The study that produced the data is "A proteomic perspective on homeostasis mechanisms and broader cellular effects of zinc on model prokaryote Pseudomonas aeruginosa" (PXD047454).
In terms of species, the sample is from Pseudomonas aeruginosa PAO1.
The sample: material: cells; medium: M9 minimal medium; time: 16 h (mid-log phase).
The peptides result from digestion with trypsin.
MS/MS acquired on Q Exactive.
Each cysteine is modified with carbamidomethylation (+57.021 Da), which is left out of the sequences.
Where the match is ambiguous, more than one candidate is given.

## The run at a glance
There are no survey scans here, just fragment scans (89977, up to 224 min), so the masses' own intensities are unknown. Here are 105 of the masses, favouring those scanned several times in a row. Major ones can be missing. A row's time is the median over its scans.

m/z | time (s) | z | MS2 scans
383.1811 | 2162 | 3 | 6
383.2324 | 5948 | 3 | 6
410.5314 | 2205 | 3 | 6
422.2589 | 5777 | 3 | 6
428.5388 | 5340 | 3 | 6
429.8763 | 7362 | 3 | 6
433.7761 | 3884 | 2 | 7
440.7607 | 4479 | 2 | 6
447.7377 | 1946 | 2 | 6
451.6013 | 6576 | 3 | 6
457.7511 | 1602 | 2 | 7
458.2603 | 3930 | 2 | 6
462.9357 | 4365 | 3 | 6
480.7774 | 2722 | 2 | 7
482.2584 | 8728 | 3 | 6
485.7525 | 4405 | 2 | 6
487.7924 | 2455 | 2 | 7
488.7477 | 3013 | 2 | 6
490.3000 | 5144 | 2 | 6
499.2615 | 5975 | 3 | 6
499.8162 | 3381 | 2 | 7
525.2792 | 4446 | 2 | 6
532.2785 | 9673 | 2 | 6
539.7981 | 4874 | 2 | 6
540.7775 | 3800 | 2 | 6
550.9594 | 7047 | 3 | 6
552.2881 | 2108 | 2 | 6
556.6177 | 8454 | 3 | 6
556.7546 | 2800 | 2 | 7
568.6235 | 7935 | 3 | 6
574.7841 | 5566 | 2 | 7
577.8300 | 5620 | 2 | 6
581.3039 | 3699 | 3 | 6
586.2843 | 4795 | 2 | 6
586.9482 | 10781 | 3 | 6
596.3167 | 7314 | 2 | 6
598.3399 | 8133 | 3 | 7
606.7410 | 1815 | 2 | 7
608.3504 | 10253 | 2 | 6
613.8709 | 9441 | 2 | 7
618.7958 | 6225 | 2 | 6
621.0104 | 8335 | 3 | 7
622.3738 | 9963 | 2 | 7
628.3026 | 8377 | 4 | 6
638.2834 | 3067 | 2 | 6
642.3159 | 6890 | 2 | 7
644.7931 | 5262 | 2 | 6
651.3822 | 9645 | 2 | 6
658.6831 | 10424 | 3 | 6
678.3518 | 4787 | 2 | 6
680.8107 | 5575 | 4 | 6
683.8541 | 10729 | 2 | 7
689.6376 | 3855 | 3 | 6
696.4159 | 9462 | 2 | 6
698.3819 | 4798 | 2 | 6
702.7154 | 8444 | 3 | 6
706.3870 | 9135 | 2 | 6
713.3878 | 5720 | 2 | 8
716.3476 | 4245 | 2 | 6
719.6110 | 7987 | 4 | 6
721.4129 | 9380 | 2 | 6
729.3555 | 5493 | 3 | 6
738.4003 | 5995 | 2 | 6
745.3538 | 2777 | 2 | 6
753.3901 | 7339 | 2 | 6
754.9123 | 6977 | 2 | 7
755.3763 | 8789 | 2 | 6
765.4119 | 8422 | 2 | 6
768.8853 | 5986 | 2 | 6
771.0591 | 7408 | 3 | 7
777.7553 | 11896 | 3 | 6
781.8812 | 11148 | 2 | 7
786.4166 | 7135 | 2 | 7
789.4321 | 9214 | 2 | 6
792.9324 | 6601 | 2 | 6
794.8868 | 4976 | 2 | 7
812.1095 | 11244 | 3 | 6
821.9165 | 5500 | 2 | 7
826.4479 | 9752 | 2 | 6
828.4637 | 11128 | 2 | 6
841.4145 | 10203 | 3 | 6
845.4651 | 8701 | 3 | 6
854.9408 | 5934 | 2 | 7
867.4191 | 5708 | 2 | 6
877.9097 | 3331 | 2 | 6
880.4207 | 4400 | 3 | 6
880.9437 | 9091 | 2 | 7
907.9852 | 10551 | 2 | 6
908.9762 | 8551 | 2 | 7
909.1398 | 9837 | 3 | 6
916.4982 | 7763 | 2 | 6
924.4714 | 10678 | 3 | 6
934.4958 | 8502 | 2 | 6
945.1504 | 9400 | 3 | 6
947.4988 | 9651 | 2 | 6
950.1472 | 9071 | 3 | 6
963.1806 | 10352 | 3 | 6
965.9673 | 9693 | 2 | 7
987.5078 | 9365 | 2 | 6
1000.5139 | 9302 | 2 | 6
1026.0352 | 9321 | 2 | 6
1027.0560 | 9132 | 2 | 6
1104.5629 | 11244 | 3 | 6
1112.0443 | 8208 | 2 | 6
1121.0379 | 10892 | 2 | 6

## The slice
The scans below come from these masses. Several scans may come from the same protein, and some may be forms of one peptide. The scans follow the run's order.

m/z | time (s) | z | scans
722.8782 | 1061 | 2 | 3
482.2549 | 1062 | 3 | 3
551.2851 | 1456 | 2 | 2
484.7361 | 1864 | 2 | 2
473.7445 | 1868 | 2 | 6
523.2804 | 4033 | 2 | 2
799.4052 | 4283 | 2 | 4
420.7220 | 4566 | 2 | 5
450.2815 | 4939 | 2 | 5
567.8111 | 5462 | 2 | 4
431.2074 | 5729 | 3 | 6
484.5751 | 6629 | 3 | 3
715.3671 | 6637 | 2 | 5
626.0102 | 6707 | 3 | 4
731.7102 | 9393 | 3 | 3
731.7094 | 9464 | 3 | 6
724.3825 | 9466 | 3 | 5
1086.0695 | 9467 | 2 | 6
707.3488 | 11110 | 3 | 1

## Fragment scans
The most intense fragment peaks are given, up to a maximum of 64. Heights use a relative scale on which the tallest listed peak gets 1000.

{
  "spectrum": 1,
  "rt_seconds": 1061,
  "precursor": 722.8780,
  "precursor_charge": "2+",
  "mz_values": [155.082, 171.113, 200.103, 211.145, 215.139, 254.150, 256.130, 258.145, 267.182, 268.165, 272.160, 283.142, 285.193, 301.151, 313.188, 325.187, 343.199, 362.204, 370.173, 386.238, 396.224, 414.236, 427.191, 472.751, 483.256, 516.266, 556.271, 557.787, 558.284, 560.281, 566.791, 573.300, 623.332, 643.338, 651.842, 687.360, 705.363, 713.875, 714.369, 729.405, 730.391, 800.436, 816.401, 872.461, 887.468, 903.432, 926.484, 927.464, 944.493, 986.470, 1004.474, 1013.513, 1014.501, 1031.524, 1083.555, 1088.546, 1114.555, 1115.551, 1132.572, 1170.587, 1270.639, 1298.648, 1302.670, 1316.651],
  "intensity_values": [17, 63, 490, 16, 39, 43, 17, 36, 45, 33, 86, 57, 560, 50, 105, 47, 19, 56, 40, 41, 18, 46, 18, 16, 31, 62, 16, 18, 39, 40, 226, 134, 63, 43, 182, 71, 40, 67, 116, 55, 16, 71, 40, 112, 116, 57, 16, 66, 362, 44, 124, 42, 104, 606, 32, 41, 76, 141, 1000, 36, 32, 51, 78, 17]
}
Annotation: y3 = 362.204, y5 = 573.300, y6 = 729.405, y7 = 800.436, y8 = 887.468, y9 = 944.493, y9^2 = 472.751, y10 = 1031.524, y10^2 = 516.266, y11 = 1132.572, y11^2 = 566.791, y12^2 = 623.332, y13 = 1302.670, y13^2 = 651.842, y14^2 = 687.360, b3 = 200.103, b4 = 313.188, b5 = 414.236, b7 = 558.284, b10 = 872.461, b12 = 1083.555, b13 = 1170.587, b14 = 1298.648, y2-NH3 = 258.145, y5-NH3 = 556.271, y9-H2O = 926.484, y9-NH3 = 927.464, y10-H2O = 1013.513, y10-NH3 = 1014.501, y11-H2O = 1114.555, y11-NH3 = 1115.551, y11-H2O^2 = 557.787, b5-H2O = 396.224, b6-H2O = 483.256, a4 = 285.193, a5 = 386.238, p-H2O^2 = 713.875, p-NH3^2 = 714.369, GI internal = 171.113, IT internal = 215.139, GIT-H2O internal = 254.150, GIT internal = 272.160, AGIT internal = 343.199, PNSQ internal = 427.191
Peptide: AAGITSGSARPNSQK
Reliability: 99%
Source protein: Large ribosomal subunit protein uL11 (rplK, Q9HWC5)

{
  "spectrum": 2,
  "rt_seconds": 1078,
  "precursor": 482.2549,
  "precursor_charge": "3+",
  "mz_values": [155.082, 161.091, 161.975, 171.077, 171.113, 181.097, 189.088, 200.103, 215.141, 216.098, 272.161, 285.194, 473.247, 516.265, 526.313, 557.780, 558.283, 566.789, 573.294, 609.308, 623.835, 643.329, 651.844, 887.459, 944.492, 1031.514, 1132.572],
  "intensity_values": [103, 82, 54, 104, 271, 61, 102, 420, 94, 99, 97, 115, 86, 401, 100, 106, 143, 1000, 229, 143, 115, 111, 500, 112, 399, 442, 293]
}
The same neutral mass as scan 1, in a different charge state and at about the same time. Shared peaks include that scan's y5, y8, y9, y10, y10^2, y11, y11^2 and y13^2.
Annotation: y5 = 573.294, y8 = 887.459, y9 = 944.492, y10 = 1031.514, y10^2 = 516.265, y11 = 1132.572, y11^2 = 566.789, y13^2 = 651.844, b3 = 200.103, b7 = 558.283, y11-H2O^2 = 557.780, y13-NH3^2 = 643.329, TS-CO internal = 161.091, TS-H2O internal = 171.077, GI internal = 171.113, TS internal = 189.088, IT internal = 215.141, SQ internal = 216.098, GIT internal = 272.161
Peptide: AAGITSGSARPNSQK
Reliability: 99%
Source protein: Large ribosomal subunit protein uL11 (rplK, Q9HWC5)

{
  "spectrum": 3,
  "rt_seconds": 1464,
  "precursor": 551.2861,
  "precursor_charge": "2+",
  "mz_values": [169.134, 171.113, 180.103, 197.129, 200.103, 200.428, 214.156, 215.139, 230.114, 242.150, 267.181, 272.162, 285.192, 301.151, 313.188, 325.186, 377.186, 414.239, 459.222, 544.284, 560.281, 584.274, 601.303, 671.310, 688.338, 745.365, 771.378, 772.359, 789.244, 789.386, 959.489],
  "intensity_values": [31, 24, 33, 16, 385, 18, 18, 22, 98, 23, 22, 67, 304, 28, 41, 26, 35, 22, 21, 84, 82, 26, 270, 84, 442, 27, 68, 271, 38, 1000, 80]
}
Relative to scan 1, this peptide measures about 343.18 Da lighter. Recurring here: that scan's b3, b4 and b5. Moved by the same mass: scan 1's y5 to 230.114 (y2 here), y8 to 544.284 (y5 here), y9 to 601.303 (y6 here), y10 to 688.338 (y7 here), y11 to 789.386 (y8 here).
Annotation: y2 = 230.114, y5 = 544.284, y6 = 601.303, y7 = 688.338, y8 = 789.386, y10 = 959.489, b3 = 200.103, b4 = 313.188, b5 = 414.239, y6-NH3 = 584.274, y7-NH3 = 671.310, y8-H2O = 771.378, y8-NH3 = 772.359, a4 = 285.192, GI internal = 171.113, IT-H2O internal = 197.129, IT internal = 215.139, AGI internal = 242.150, GIT internal = 272.162
Peptide: AAGITSGSARPN
Reliability: 99%
Source protein: Large ribosomal subunit protein uL11 (rplK, Q9HWC5)

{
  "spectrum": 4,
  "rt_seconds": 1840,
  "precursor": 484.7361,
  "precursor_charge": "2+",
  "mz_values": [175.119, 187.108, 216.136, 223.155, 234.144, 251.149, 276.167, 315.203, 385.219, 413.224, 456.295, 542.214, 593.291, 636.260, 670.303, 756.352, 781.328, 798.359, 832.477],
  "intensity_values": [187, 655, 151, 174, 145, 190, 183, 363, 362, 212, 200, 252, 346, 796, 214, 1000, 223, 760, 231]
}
Annotation: y2 = 234.144, y6 = 670.303, y7 = 798.359, b6 = 636.260, y2-H2O = 216.136, y3-H2O = 315.203, y7-NH3 = 781.328
Peptide: GLQAEDVSK plus a sodium ion in place of a proton (+21.982 Da), site not determined
Reliability: 90%
Source protein: Probable cold-shock protein (PA1159, Q9I4H8)

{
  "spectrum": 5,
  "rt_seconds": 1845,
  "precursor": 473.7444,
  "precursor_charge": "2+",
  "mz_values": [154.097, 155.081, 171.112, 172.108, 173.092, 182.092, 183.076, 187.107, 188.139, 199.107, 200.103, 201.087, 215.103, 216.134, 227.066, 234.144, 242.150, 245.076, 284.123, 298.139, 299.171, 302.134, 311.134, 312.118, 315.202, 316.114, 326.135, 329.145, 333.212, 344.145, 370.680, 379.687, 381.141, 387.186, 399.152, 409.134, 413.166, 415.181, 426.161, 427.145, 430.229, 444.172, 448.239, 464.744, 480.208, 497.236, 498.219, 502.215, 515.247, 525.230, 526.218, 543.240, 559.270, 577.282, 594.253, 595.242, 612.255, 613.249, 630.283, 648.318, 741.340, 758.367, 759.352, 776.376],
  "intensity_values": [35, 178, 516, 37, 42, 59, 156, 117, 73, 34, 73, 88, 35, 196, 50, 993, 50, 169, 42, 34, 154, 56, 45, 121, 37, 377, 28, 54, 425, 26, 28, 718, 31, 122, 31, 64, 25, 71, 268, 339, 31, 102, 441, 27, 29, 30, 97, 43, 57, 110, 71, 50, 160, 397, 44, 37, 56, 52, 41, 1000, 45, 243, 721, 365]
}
Against scan 4, this peptide measures about 21.98 Da lighter. Shared peaks include that scan's y2. Moved by the same mass: that scan's y6 to 648.318, y7 to 776.376.
Annotation: y2 = 234.144, y3 = 333.212, y4 = 448.239, y5 = 577.282, y6 = 648.318, y7 = 776.376, b2 = 171.112, b3 = 299.171, y2-H2O = 216.134, y3-H2O = 315.202, y4-H2O = 430.229, y5-H2O = 559.270, y7-H2O = 758.367, y7-NH3 = 759.352, y7-H2O^2 = 379.687, p-H2O^2 = 464.744, QA-CO internal = 172.108, AE-CO internal = 173.092, AE-H2O internal = 183.076, VS internal = 187.107, QA internal = 200.103, AE internal = 201.087, DV internal = 215.103, ED-H2O internal = 227.066, LQ internal = 242.150, ED internal = 245.076, DVS-H2O internal = 284.123, DVS internal = 302.134, QAE-H2O internal = 311.134, AED internal = 316.114, EDV-H2O internal = 326.135, QAE internal = 329.145, EDV internal = 344.145, AEDV internal = 415.181, QAED internal = 444.172
Peptide: GLQAEDVSK
Reliability: 99%
Source protein: Probable cold-shock protein (PA1159, Q9I4H8)

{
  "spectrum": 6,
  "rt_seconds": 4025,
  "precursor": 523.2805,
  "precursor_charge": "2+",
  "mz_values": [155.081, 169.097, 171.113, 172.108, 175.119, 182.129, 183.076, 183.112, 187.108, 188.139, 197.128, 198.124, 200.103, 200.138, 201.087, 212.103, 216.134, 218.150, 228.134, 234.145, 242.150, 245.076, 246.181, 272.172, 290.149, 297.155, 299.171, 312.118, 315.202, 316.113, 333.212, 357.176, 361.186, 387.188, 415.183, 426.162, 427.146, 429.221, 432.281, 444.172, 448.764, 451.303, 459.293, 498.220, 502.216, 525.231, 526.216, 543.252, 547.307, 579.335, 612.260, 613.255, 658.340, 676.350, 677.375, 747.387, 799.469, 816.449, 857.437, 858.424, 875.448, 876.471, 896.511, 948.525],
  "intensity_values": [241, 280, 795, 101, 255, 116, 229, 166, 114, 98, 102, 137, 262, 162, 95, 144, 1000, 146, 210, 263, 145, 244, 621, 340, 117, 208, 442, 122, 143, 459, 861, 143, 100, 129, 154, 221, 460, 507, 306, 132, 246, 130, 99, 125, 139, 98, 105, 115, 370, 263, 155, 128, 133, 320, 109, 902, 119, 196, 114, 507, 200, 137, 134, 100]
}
Relative to scan 5, the neutral mass is about 99.07 Da heavier. Recurring here: scan 5's b2 and b3. Shifted by that mass: that scan's y2 to 333.212 (y3 here), y3 to 432.281 (y4 here), y4 to 547.307 (y5 here), y5 to 676.350 (y6 here), y6 to 747.387 (y7 here).
Annotation: y2 = 246.181, y3 = 333.212, y4 = 432.281, y5 = 547.307, y6 = 676.350, y7 = 747.387, y8 = 875.448, b2 = 171.113, b3 = 299.171, y3-H2O = 315.202, y6-H2O = 658.340, y8-H2O = 857.437, y8-NH3 = 858.424, y8-H2O^2 = 429.221, AED internal = 316.113, AEDV internal = 415.183, QAED internal = 444.172
Peptide: GLQAEDVSKV
Reliability: 99%
Source protein: Probable cold-shock protein (PA1159, Q9I4H8)

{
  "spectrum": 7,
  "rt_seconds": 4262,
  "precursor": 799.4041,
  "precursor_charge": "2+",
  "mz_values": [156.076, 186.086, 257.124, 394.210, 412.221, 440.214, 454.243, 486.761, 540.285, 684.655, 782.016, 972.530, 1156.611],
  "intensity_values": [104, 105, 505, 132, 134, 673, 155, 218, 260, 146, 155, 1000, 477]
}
Annotation: y1 = 156.076, y4 = 454.243, y10 = 972.530, y10^2 = 486.761, y12 = 1156.611, b3 = 257.124, GQ internal = 186.086
Peptide: AGQANPSPPVGPALGQH
Reliability: 90%
Source protein: Large ribosomal subunit protein uL11 (rplK, Q9HWC5)

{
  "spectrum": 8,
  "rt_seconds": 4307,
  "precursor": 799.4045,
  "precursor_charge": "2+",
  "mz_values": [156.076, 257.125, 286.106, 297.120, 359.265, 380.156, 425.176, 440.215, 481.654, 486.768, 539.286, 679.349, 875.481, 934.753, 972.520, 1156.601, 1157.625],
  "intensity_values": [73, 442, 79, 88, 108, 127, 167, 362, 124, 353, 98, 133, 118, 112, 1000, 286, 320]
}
Same precursor as scan 7. Shared peaks include scan 7's b3, y1, y10, y10^2 and y12.
Annotation: y1 = 156.076, y7 = 679.349, y9 = 875.481, y10 = 972.520, y10^2 = 486.768, y12 = 1156.601, b3 = 257.125, b5-NH3 = 425.176
Peptide: AGQANPSPPVGPALGQH
Reliability: 90%
Source protein: Large ribosomal subunit protein uL11 (rplK, Q9HWC5)

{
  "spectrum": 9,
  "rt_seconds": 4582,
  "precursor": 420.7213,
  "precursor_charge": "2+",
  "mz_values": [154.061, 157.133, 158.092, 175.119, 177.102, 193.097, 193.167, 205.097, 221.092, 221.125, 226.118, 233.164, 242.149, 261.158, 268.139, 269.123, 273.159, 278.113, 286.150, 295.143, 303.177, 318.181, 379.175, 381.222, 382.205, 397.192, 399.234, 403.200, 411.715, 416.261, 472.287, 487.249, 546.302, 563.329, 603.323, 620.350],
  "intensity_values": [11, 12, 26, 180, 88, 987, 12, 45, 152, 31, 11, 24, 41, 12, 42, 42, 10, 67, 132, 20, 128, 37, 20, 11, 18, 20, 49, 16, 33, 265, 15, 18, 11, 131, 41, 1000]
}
Annotation: y1 = 175.119, y2 = 303.177, y3 = 416.261, y4 = 563.329, y5 = 620.350, b2 = 221.092, b3 = 278.113, y1-NH3 = 158.092, y2-NH3 = 286.150, y3-NH3 = 399.234, y4-NH3 = 546.302, y5-NH3 = 603.323, a2 = 193.097, p-H2O^2 = 411.715, GF-CO internal = 177.102, GF internal = 205.097, FI-CO internal = 233.164, IQ internal = 242.149, FI internal = 261.158, GFI internal = 318.181
Peptide: GYGFIQR
Reliability: 99%
Source protein: Probable cold-shock protein (PA1159, Q9I4H8)

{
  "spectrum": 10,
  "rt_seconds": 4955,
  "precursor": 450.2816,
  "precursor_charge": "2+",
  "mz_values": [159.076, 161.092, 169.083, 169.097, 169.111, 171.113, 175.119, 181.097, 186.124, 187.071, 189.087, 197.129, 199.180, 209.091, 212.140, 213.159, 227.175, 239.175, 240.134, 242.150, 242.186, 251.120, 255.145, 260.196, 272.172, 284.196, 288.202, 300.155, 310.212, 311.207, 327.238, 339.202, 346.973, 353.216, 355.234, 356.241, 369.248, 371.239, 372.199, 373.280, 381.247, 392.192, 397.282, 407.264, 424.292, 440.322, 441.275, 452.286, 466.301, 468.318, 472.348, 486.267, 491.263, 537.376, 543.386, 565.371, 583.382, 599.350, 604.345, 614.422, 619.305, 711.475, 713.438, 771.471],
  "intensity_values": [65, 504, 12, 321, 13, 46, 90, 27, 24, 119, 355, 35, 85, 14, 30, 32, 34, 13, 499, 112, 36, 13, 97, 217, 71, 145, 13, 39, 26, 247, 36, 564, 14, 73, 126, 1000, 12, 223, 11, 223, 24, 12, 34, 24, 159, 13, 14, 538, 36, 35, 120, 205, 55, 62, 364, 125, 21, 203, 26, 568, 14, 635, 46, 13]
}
Annotation: y2 = 260.196, y3 = 373.280, y4 = 472.348, y5 = 543.386, y6 = 614.422, y7 = 711.475, y7^2 = 356.241, b2 = 189.087, y2-H2O = 242.186, a2 = 161.092, p-H2O^2 = 441.275, PA internal = 169.097, AV internal = 171.113, LL-CO internal = 199.180, VL internal = 213.159, LL internal = 227.175, PAA internal = 240.134, AAV internal = 242.150, AVL internal = 284.196, PAAV internal = 339.202, AAVL internal = 355.234, AVLL internal = 397.282, PAAVL internal = 452.286, PAAVLL internal = 565.371
Peptide: STPAAVLLK
Reliability: 99%
Source protein: Large ribosomal subunit protein uL11 (rplK, Q9HWC5)

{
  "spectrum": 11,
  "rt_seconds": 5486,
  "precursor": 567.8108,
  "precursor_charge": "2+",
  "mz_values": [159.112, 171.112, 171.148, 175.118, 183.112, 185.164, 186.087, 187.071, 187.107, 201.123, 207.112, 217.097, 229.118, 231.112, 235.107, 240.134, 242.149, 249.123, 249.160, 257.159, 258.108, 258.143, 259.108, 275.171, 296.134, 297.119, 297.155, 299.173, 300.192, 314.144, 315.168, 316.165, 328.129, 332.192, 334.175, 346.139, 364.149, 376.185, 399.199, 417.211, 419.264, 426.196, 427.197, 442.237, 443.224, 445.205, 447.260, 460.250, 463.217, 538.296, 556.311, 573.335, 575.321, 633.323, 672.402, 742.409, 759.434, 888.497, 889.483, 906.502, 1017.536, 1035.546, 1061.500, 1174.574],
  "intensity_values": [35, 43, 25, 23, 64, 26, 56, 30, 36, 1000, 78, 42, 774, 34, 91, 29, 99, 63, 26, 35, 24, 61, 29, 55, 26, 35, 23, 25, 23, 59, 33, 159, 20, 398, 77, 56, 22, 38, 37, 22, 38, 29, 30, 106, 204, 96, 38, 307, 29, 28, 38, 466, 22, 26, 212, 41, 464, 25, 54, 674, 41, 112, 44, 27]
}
Annotation: y2 = 275.171, y3 = 332.192, y4 = 460.250, y5 = 573.335, y6 = 672.402, y7 = 759.434, y8 = 906.502, y9 = 1035.546, b2 = 229.118, b3 = 376.185, b4 = 463.217, y2-H2O = 257.159, y2-NH3 = 258.143, y3-NH3 = 315.168, y4-H2O = 442.237, y4-NH3 = 443.224, y5-NH3 = 556.311, y7-NH3 = 742.409, y8-H2O = 888.497, y8-NH3 = 889.483, y9-H2O = 1017.536, b4-H2O = 445.205, a2 = 201.123, SV-CO internal = 159.112, QG internal = 186.087, SV internal = 187.107, FS-CO internal = 207.112, FS-H2O internal = 217.097, FS internal = 235.107, SVI internal = 300.192, QGQ internal = 314.144, FSV-H2O internal = 316.165, FSV internal = 334.175, EFS-H2O internal = 346.139, EFS internal = 364.149, FSVI internal = 447.260
Peptide: VEFSVIQGQK
Reliability: 99%
Source protein: Probable cold-shock protein (PA1159, Q9I4H8)
Probably mixed in: VAAGEAGGITQHIGAYHVETER, 4+, precursor 567.29. Ions: b2 = 171.112, y1 = 175.118, b3 = 242.149, b4 = 299.173, y5 = 633.323, y9 = 1061.500, y10 = 1174.574

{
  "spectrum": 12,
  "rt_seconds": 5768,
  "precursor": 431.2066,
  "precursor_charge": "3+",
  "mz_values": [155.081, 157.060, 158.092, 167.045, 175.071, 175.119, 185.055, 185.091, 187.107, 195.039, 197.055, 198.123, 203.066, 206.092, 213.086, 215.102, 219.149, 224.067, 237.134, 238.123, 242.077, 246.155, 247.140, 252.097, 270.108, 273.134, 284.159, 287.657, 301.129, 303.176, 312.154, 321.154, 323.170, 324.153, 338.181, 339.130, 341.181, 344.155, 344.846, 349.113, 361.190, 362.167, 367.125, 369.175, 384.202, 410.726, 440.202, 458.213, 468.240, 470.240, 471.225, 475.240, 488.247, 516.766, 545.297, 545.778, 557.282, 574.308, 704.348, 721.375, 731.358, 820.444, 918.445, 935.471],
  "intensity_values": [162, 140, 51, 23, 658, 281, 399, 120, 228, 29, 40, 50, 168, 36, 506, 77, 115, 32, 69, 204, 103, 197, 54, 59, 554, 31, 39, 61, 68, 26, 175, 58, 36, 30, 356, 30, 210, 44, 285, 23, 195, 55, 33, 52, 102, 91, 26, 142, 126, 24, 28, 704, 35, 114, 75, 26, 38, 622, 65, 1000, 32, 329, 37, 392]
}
Annotation: y1 = 175.119, y2 = 338.181, y3 = 475.240, y3^2 = 238.123, y4 = 574.308, y4^2 = 287.657, y5 = 721.375, y5^2 = 361.190, y6 = 820.444, y6^2 = 410.726, y7 = 935.471, y7^2 = 468.240, y8^2 = 516.766, y8^3 = 344.846, b2 = 203.066, y1-NH3 = 158.092, y2-NH3 = 321.154, y3-NH3 = 458.213, y4-NH3 = 557.282, y5-NH3 = 704.348, y7-NH3 = 918.445, b2-H2O = 185.055, b3-H2O = 242.077, b4-H2O = 339.130, a2 = 175.071, GP internal = 155.081, PD-CO internal = 185.091, DV-CO internal = 187.107, PD internal = 213.086, DV internal = 215.102, VH internal = 237.134, GPD internal = 270.108, HY-CO internal = 273.134, HY internal = 301.129, PDV internal = 312.154, DVF internal = 362.167, GPDV internal = 369.175, FVH internal = 384.202
Peptide: DSGPDVFVHYR
Reliability: 99%
Source protein: Probable cold-shock protein (PA1159, Q9I4H8)

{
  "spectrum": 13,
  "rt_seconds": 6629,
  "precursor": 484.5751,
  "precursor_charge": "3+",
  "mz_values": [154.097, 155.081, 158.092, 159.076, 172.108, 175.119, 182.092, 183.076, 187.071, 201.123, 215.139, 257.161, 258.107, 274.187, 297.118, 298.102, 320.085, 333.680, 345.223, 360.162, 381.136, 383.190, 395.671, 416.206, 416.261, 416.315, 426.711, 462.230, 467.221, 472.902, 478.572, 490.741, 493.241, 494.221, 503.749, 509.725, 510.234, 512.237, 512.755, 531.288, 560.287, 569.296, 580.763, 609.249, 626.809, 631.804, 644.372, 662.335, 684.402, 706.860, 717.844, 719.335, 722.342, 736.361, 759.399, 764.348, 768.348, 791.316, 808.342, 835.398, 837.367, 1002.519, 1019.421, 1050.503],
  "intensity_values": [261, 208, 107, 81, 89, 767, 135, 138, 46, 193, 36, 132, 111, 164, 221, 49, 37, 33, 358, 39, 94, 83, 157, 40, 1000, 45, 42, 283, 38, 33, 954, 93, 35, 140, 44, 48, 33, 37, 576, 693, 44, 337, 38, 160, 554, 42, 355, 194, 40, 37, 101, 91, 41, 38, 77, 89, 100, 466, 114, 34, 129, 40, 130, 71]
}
Annotation: y1 = 175.119, y2 = 274.187, y3 = 345.223, y4 = 416.261, y5 = 531.288, y6 = 644.372, y8^2 = 426.711, y9^2 = 462.230, y10^2 = 512.755, y11^2 = 569.296, y12^2 = 626.809, y13^2 = 662.335, b8 = 808.342, y1-NH3 = 158.092, y2-NH3 = 257.161, y7-NH3 = 764.348, y8-NH3 = 835.398, y10-H2O^2 = 503.749, y11-H2O^2 = 560.287, b2-H2O = 182.092, b2-NH3 = 183.076, b3-H2O = 297.118, b3-NH3 = 298.102, b5-NH3 = 512.237, b8-NH3 = 791.316, b10-NH3 = 1019.421, a2 = 172.108, p-H2O^3 = 478.572, AD-CO internal = 159.076, AD internal = 187.071, LT internal = 215.139, DAA internal = 258.107, TAAD[+21.9819] internal = 381.136
Peptide: QADLTAADLDAAVR, carrying a sodium ion in place of a proton (+21.982 Da) at an undetermined site
Reliability: 90%
Source protein: Large ribosomal subunit protein uL11 (rplK, Q9HWC5)

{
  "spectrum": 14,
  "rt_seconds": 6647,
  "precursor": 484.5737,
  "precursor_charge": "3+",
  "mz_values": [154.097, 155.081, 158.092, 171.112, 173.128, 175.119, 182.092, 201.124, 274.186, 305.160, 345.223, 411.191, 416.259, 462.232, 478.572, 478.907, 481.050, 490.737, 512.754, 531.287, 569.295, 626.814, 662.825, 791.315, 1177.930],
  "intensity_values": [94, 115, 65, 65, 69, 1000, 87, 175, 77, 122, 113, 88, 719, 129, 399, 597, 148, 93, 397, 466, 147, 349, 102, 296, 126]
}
The same precursor as scan 13 and at about the same time. The peaks in common include that scan's y2, y3, y4, y5, y9^2, y10^2, y11^2 and y12^2.
Annotation: y1 = 175.119, y2 = 274.186, y3 = 345.223, y4 = 416.259, y5 = 531.287, y9^2 = 462.232, y10^2 = 512.754, y11^2 = 569.295, y12^2 = 626.814, y1-NH3 = 158.092, b2-H2O = 182.092, b4-NH3 = 411.191, b8-NH3 = 791.315, p-H2O^3 = 478.572, AV internal = 171.112, p-H2O^3+i = 478.907
Peptide: QADLTAADLDAAVR plus a sodium ion in place of a proton (+21.982 Da), site not determined
Reliability: 90%
Source protein: Large ribosomal subunit protein uL11 (rplK, Q9HWC5)

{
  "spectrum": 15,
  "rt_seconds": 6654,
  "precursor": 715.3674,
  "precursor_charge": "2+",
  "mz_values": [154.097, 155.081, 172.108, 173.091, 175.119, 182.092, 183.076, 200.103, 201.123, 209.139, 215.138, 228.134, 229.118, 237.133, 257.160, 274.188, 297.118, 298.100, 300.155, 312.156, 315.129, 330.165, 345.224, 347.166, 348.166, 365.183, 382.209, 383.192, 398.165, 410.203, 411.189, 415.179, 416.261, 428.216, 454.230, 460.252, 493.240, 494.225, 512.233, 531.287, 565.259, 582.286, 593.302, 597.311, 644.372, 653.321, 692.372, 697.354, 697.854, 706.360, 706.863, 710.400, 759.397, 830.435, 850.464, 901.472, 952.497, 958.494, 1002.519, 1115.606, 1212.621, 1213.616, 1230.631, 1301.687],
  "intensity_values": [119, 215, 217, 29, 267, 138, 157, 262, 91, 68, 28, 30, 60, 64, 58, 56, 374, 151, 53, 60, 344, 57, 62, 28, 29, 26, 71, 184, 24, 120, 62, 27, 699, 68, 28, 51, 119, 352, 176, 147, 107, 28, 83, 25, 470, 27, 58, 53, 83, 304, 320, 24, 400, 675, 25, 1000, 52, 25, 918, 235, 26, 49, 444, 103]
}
Compared with scan 14, this peptide measures about 21.98 Da lighter. Recurring here: scan 14's y1, y2, y3, y4 and y5.
Annotation: y1 = 175.119, y2 = 274.188, y3 = 345.224, y4 = 416.261, y5 = 531.287, y6 = 644.372, y7 = 759.397, y8 = 830.435, y9 = 901.472, y10 = 1002.519, y11 = 1115.606, y12 = 1230.631, b2 = 200.103, b3 = 315.129, b4 = 428.216, y2-NH3 = 257.160, y12-H2O = 1212.621, b2-H2O = 182.092, b2-NH3 = 183.076, b3-H2O = 297.118, b3-NH3 = 298.100, b4-H2O = 410.203, b4-NH3 = 411.189, b5-NH3 = 512.233, b6-H2O = 582.286, b7-H2O = 653.321, a2 = 172.108, p-H2O^2 = 706.360, TA-H2O internal = 155.081, TA internal = 173.091, DL-CO internal = 201.123, LT internal = 215.138, DL internal = 229.118, ADL internal = 300.155, DLT-H2O internal = 312.156, DLT internal = 330.165, ADLD internal = 415.179, p-H2O^2+i = 706.863
Peptide: QADLTAADLDAAVR
Reliability: 99%
Source protein: Large ribosomal subunit protein uL11 (rplK, Q9HWC5)

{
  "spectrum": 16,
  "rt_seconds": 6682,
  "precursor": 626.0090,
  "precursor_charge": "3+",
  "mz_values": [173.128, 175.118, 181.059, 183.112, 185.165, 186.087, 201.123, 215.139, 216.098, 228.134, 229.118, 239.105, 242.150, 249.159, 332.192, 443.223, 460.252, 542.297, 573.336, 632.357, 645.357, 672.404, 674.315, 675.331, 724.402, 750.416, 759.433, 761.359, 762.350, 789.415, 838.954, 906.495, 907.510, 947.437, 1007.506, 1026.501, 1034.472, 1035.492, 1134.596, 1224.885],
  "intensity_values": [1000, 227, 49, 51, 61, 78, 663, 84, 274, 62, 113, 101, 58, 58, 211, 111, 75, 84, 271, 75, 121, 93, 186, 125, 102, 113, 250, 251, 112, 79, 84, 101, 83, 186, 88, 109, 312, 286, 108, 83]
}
Compared with scan 11, the neutral mass is about 741.40 Da heavier. Recurring here: that scan's y3, y4, y5, y6, y7 and y8.
Annotation: y3 = 332.192, y4 = 460.252, y5 = 573.336, y6 = 672.404, y7 = 759.433, y8 = 906.495, y10 = 1134.596, y13^2 = 724.402, b2 = 201.123, y4-NH3 = 443.223, b2-H2O = 183.112, a2 = 173.128, GQ internal = 186.087, VE internal = 229.118, IQ internal = 242.150
Peptide: SLVEGQKVEFSVIQGQK
Reliability: 99%
Source protein: Probable cold-shock protein (PA1159, Q9I4H8)

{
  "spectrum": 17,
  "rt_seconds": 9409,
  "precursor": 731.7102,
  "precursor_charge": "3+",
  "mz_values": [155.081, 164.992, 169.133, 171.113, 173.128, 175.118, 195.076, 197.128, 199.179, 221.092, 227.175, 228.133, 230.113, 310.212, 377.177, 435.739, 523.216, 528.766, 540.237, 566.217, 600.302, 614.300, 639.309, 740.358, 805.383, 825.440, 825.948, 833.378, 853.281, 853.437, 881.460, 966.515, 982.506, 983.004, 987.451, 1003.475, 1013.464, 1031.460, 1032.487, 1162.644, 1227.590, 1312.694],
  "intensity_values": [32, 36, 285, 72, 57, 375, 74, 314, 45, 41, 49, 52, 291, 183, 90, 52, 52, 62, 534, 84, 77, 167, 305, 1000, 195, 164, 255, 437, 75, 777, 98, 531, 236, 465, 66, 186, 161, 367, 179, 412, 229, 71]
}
Annotation: y1 = 175.118, y3 = 377.177, y4 = 540.237, y5 = 639.309, y6 = 740.358, y7 = 853.437, y8 = 966.515, y10 = 1162.644, y18^2 = 982.506, b2 = 230.113, b5 = 566.217, b8 = 833.378, b10 = 1031.460, b12 = 1227.590, y4-NH3 = 523.216, y16-NH3^2 = 881.460, b10-H2O = 1013.464, a8 = 805.383, a10 = 1003.475, PG internal = 155.081, PV-CO internal = 169.133, GL internal = 171.113, PV internal = 197.128, II-CO internal = 199.179, II internal = 227.175, PVI internal = 310.212, y18^2+i = 983.004
Peptide: TQGQEPGLPTPVIITVYSDR and a sodium ion in place of a proton (+21.982 Da), position not fixed by the fragments
Reliability: 90%
Source protein: Large ribosomal subunit protein uL11 (rplK, Q9HWC5)

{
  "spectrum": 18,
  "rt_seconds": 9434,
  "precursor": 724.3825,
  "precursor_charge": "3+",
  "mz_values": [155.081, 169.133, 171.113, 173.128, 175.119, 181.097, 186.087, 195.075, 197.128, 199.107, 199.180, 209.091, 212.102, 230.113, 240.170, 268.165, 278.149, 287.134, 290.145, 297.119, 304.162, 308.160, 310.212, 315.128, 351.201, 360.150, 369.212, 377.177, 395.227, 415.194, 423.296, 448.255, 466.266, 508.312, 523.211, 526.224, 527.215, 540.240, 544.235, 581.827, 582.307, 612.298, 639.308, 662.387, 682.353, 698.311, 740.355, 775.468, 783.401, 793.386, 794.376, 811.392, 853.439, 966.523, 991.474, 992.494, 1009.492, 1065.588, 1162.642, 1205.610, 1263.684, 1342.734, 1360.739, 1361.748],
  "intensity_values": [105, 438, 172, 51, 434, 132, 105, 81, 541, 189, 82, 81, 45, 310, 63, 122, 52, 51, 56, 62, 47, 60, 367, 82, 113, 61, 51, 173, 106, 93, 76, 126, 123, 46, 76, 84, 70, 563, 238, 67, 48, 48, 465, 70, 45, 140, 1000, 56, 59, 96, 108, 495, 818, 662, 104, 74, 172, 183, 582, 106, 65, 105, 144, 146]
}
Relative to scan 17, this peptide measures about 21.98 Da lighter. Shared peaks include that scan's y1, y3, y4, y5, y6, y7, y8 and y10. Moved by the same mass: scan 17's b5 to 544.235, b8 to 811.392, b10 to 1009.492, b12 to 1205.610.
Annotation: y1 = 175.119, y2 = 290.145, y3 = 377.177, y4 = 540.240, y5 = 639.308, y6 = 740.355, y7 = 853.439, y8 = 966.523, y9 = 1065.588, y10 = 1162.642, y10^2 = 581.827, y11 = 1263.684, y12 = 1360.739, b2 = 230.113, b3 = 287.134, b4 = 415.194, b5 = 544.235, b7 = 698.311, b8 = 811.392, b10 = 1009.492, b12 = 1205.610, y3-NH3 = 360.150, y4-NH3 = 523.211, y12-H2O = 1342.734, b2-H2O = 212.102, b5-H2O = 526.224, b8-H2O = 793.386, b10-H2O = 991.474, a8 = 783.401, PG internal = 155.081, PV-CO internal = 169.133, GL internal = 171.113, PT-H2O internal = 181.097, QG internal = 186.087, PV internal = 197.128, PT internal = 199.107, PGL internal = 268.165, GQE-H2O internal = 297.119, PVI internal = 310.212, GQE internal = 315.128, GLPT internal = 369.212, PTPV internal = 395.227, PVII internal = 423.296, PGLPT internal = 466.266, PTPVI internal = 508.312, y12+i = 1361.748
Peptide: TQGQEPGLPTPVIITVYSDR
Reliability: 99%
Source protein: Large ribosomal subunit protein uL11 (rplK, Q9HWC5)

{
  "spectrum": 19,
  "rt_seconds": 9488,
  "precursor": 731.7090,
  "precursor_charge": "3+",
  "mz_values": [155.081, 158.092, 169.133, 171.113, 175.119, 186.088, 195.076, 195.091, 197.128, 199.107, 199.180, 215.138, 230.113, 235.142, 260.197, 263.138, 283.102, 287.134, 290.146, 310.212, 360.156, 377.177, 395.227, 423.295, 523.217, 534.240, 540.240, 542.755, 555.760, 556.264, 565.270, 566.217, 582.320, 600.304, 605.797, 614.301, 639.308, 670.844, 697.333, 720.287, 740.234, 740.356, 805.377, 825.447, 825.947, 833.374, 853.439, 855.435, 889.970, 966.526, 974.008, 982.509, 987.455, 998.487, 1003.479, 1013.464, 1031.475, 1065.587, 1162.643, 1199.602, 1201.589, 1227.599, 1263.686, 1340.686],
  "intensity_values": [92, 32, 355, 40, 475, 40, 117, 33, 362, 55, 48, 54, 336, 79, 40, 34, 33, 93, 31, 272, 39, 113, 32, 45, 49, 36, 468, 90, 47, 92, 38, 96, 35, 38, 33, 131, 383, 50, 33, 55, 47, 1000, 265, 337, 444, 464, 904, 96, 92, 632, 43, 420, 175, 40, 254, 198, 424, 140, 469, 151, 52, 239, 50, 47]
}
The same precursor as scan 17. Shared peaks include scan 17's y3, y4, y5, y6, y7, y8, y10 and y18^2.
Annotation: y1 = 175.119, y2 = 290.146, y3 = 377.177, y4 = 540.240, y5 = 639.308, y6 = 740.356, y7 = 853.439, y8 = 966.526, y9 = 1065.587, y10 = 1162.643, y11 = 1263.686, y16^2 = 889.970, y18^2 = 982.509, b2 = 230.113, b3 = 287.134, b5 = 566.217, b7 = 720.287, b8 = 833.374, b10 = 1031.475, b12 = 1227.599, b13 = 1340.686, y1-NH3 = 158.092, y4-NH3 = 523.217, b10-H2O = 1013.464, a8 = 805.377, a10 = 1003.479, a12 = 1199.602, PG internal = 155.081, PV-CO internal = 169.133, GL internal = 171.113, QG internal = 186.088, PV internal = 197.128, PT internal = 199.107, IT internal = 215.138, VY-CO internal = 235.142, VY internal = 263.138, PVI internal = 310.212, PTPV internal = 395.227, PVII internal = 423.295
Peptide: TQGQEPGLPTPVIITVYSDR with a sodium ion in place of a proton (+21.982 Da); the site is not settled
Reliability: 90%
Source protein: Large ribosomal subunit protein uL11 (rplK, Q9HWC5)

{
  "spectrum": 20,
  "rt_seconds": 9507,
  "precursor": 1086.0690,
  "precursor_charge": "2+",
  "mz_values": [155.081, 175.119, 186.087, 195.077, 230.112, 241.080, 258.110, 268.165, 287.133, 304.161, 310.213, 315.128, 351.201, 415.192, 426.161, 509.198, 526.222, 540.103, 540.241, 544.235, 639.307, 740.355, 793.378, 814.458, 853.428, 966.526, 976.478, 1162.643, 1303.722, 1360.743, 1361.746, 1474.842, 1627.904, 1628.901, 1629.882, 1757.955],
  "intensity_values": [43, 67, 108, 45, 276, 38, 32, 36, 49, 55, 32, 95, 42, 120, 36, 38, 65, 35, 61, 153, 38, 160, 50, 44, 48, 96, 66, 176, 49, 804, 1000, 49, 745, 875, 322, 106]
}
Same neutral mass as scan 18, in a different charge state. The peaks in common include scan 18's y1, y4, y5, y6, y7, y8, y10 and y12.
Annotation: y1 = 175.119, y4 = 540.241, y5 = 639.307, y6 = 740.355, y7 = 853.428, y8 = 966.526, y10 = 1162.643, y12 = 1360.743, y15 = 1627.904, y15^2 = 814.458, b2 = 230.112, b3 = 287.133, b4 = 415.192, b5 = 544.235, b5-H2O = 526.222, b8-H2O = 793.378, PG internal = 155.081, QG internal = 186.087, QE internal = 258.110, PGL internal = 268.165, PVI internal = 310.213, GQE internal = 315.128, y12+i = 1361.746, y15+i = 1628.901
Peptide: TQGQEPGLPTPVIITVYSDR
Reliability: 99%
Source protein: Large ribosomal subunit protein uL11 (rplK, Q9HWC5)

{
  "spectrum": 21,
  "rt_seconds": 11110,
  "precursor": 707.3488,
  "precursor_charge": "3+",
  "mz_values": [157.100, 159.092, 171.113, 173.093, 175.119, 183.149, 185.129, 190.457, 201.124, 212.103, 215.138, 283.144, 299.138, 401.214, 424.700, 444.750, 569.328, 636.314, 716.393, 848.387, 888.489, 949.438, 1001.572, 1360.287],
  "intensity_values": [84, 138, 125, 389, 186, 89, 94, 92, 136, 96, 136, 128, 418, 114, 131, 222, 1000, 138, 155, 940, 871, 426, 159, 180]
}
Annotation: nothing assigned
Peptide: no reliable match

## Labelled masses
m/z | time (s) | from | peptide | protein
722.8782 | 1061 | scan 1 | AAGITSGSARPNSQK | rplK
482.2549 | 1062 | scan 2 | AAGITSGSARPNSQK | rplK
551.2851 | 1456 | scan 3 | AAGITSGSARPN | rplK
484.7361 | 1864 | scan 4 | GLQAEDVSK with a sodium ion in place of a proton (+21.982 Da); the site is not settled | Probable cold-shock protein (Q9I4H8)
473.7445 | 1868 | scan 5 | GLQAEDVSK | Probable cold-shock protein (Q9I4H8)
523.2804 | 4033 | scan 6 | GLQAEDVSKV | Probable cold-shock protein (Q9I4H8)
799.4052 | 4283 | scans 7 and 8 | AGQANPSPPVGPALGQH | rplK
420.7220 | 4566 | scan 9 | GYGFIQR | Probable cold-shock protein (Q9I4H8)
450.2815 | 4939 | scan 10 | STPAAVLLK | rplK
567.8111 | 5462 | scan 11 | VEFSVIQGQK | Probable cold-shock protein (Q9I4H8)
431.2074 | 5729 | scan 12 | DSGPDVFVHYR | Probable cold-shock protein (Q9I4H8)
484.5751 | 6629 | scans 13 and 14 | QADLTAADLDAAVR with a sodium ion in place of a proton (+21.982 Da); the site is not settled | rplK
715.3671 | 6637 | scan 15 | QADLTAADLDAAVR | rplK
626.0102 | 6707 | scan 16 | SLVEGQKVEFSVIQGQK | Probable cold-shock protein (Q9I4H8)
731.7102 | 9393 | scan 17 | TQGQEPGLPTPVIITVYSDR with a sodium ion in place of a proton (+21.982 Da); the site is not settled | rplK
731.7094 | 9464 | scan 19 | TQGQEPGLPTPVIITVYSDR, carrying a sodium ion in place of a proton (+21.982 Da) at an undetermined site | rplK
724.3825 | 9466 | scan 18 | TQGQEPGLPTPVIITVYSDR | rplK
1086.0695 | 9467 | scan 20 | TQGQEPGLPTPVIITVYSDR | rplK
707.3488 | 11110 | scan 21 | not assigned | -

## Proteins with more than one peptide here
- Scans 1, 2, 3, 7, 8, 10, 13, 14, 15, 17, 18, 19 and 20: 6 peptides of Large ribosomal subunit protein uL11 (rplK, Q9HWC5). These scans cover residues 15-31, 46-65, 73-81, 83-97 and 114-127 of its 143 residues.
- Scans 4, 5, 6, 9, 11, 12 and 16: 6 peptides of Probable cold-shock protein (PA1159, Q9I4H8). These scans cover residues 17-34 and 43-69 of its 69 residues.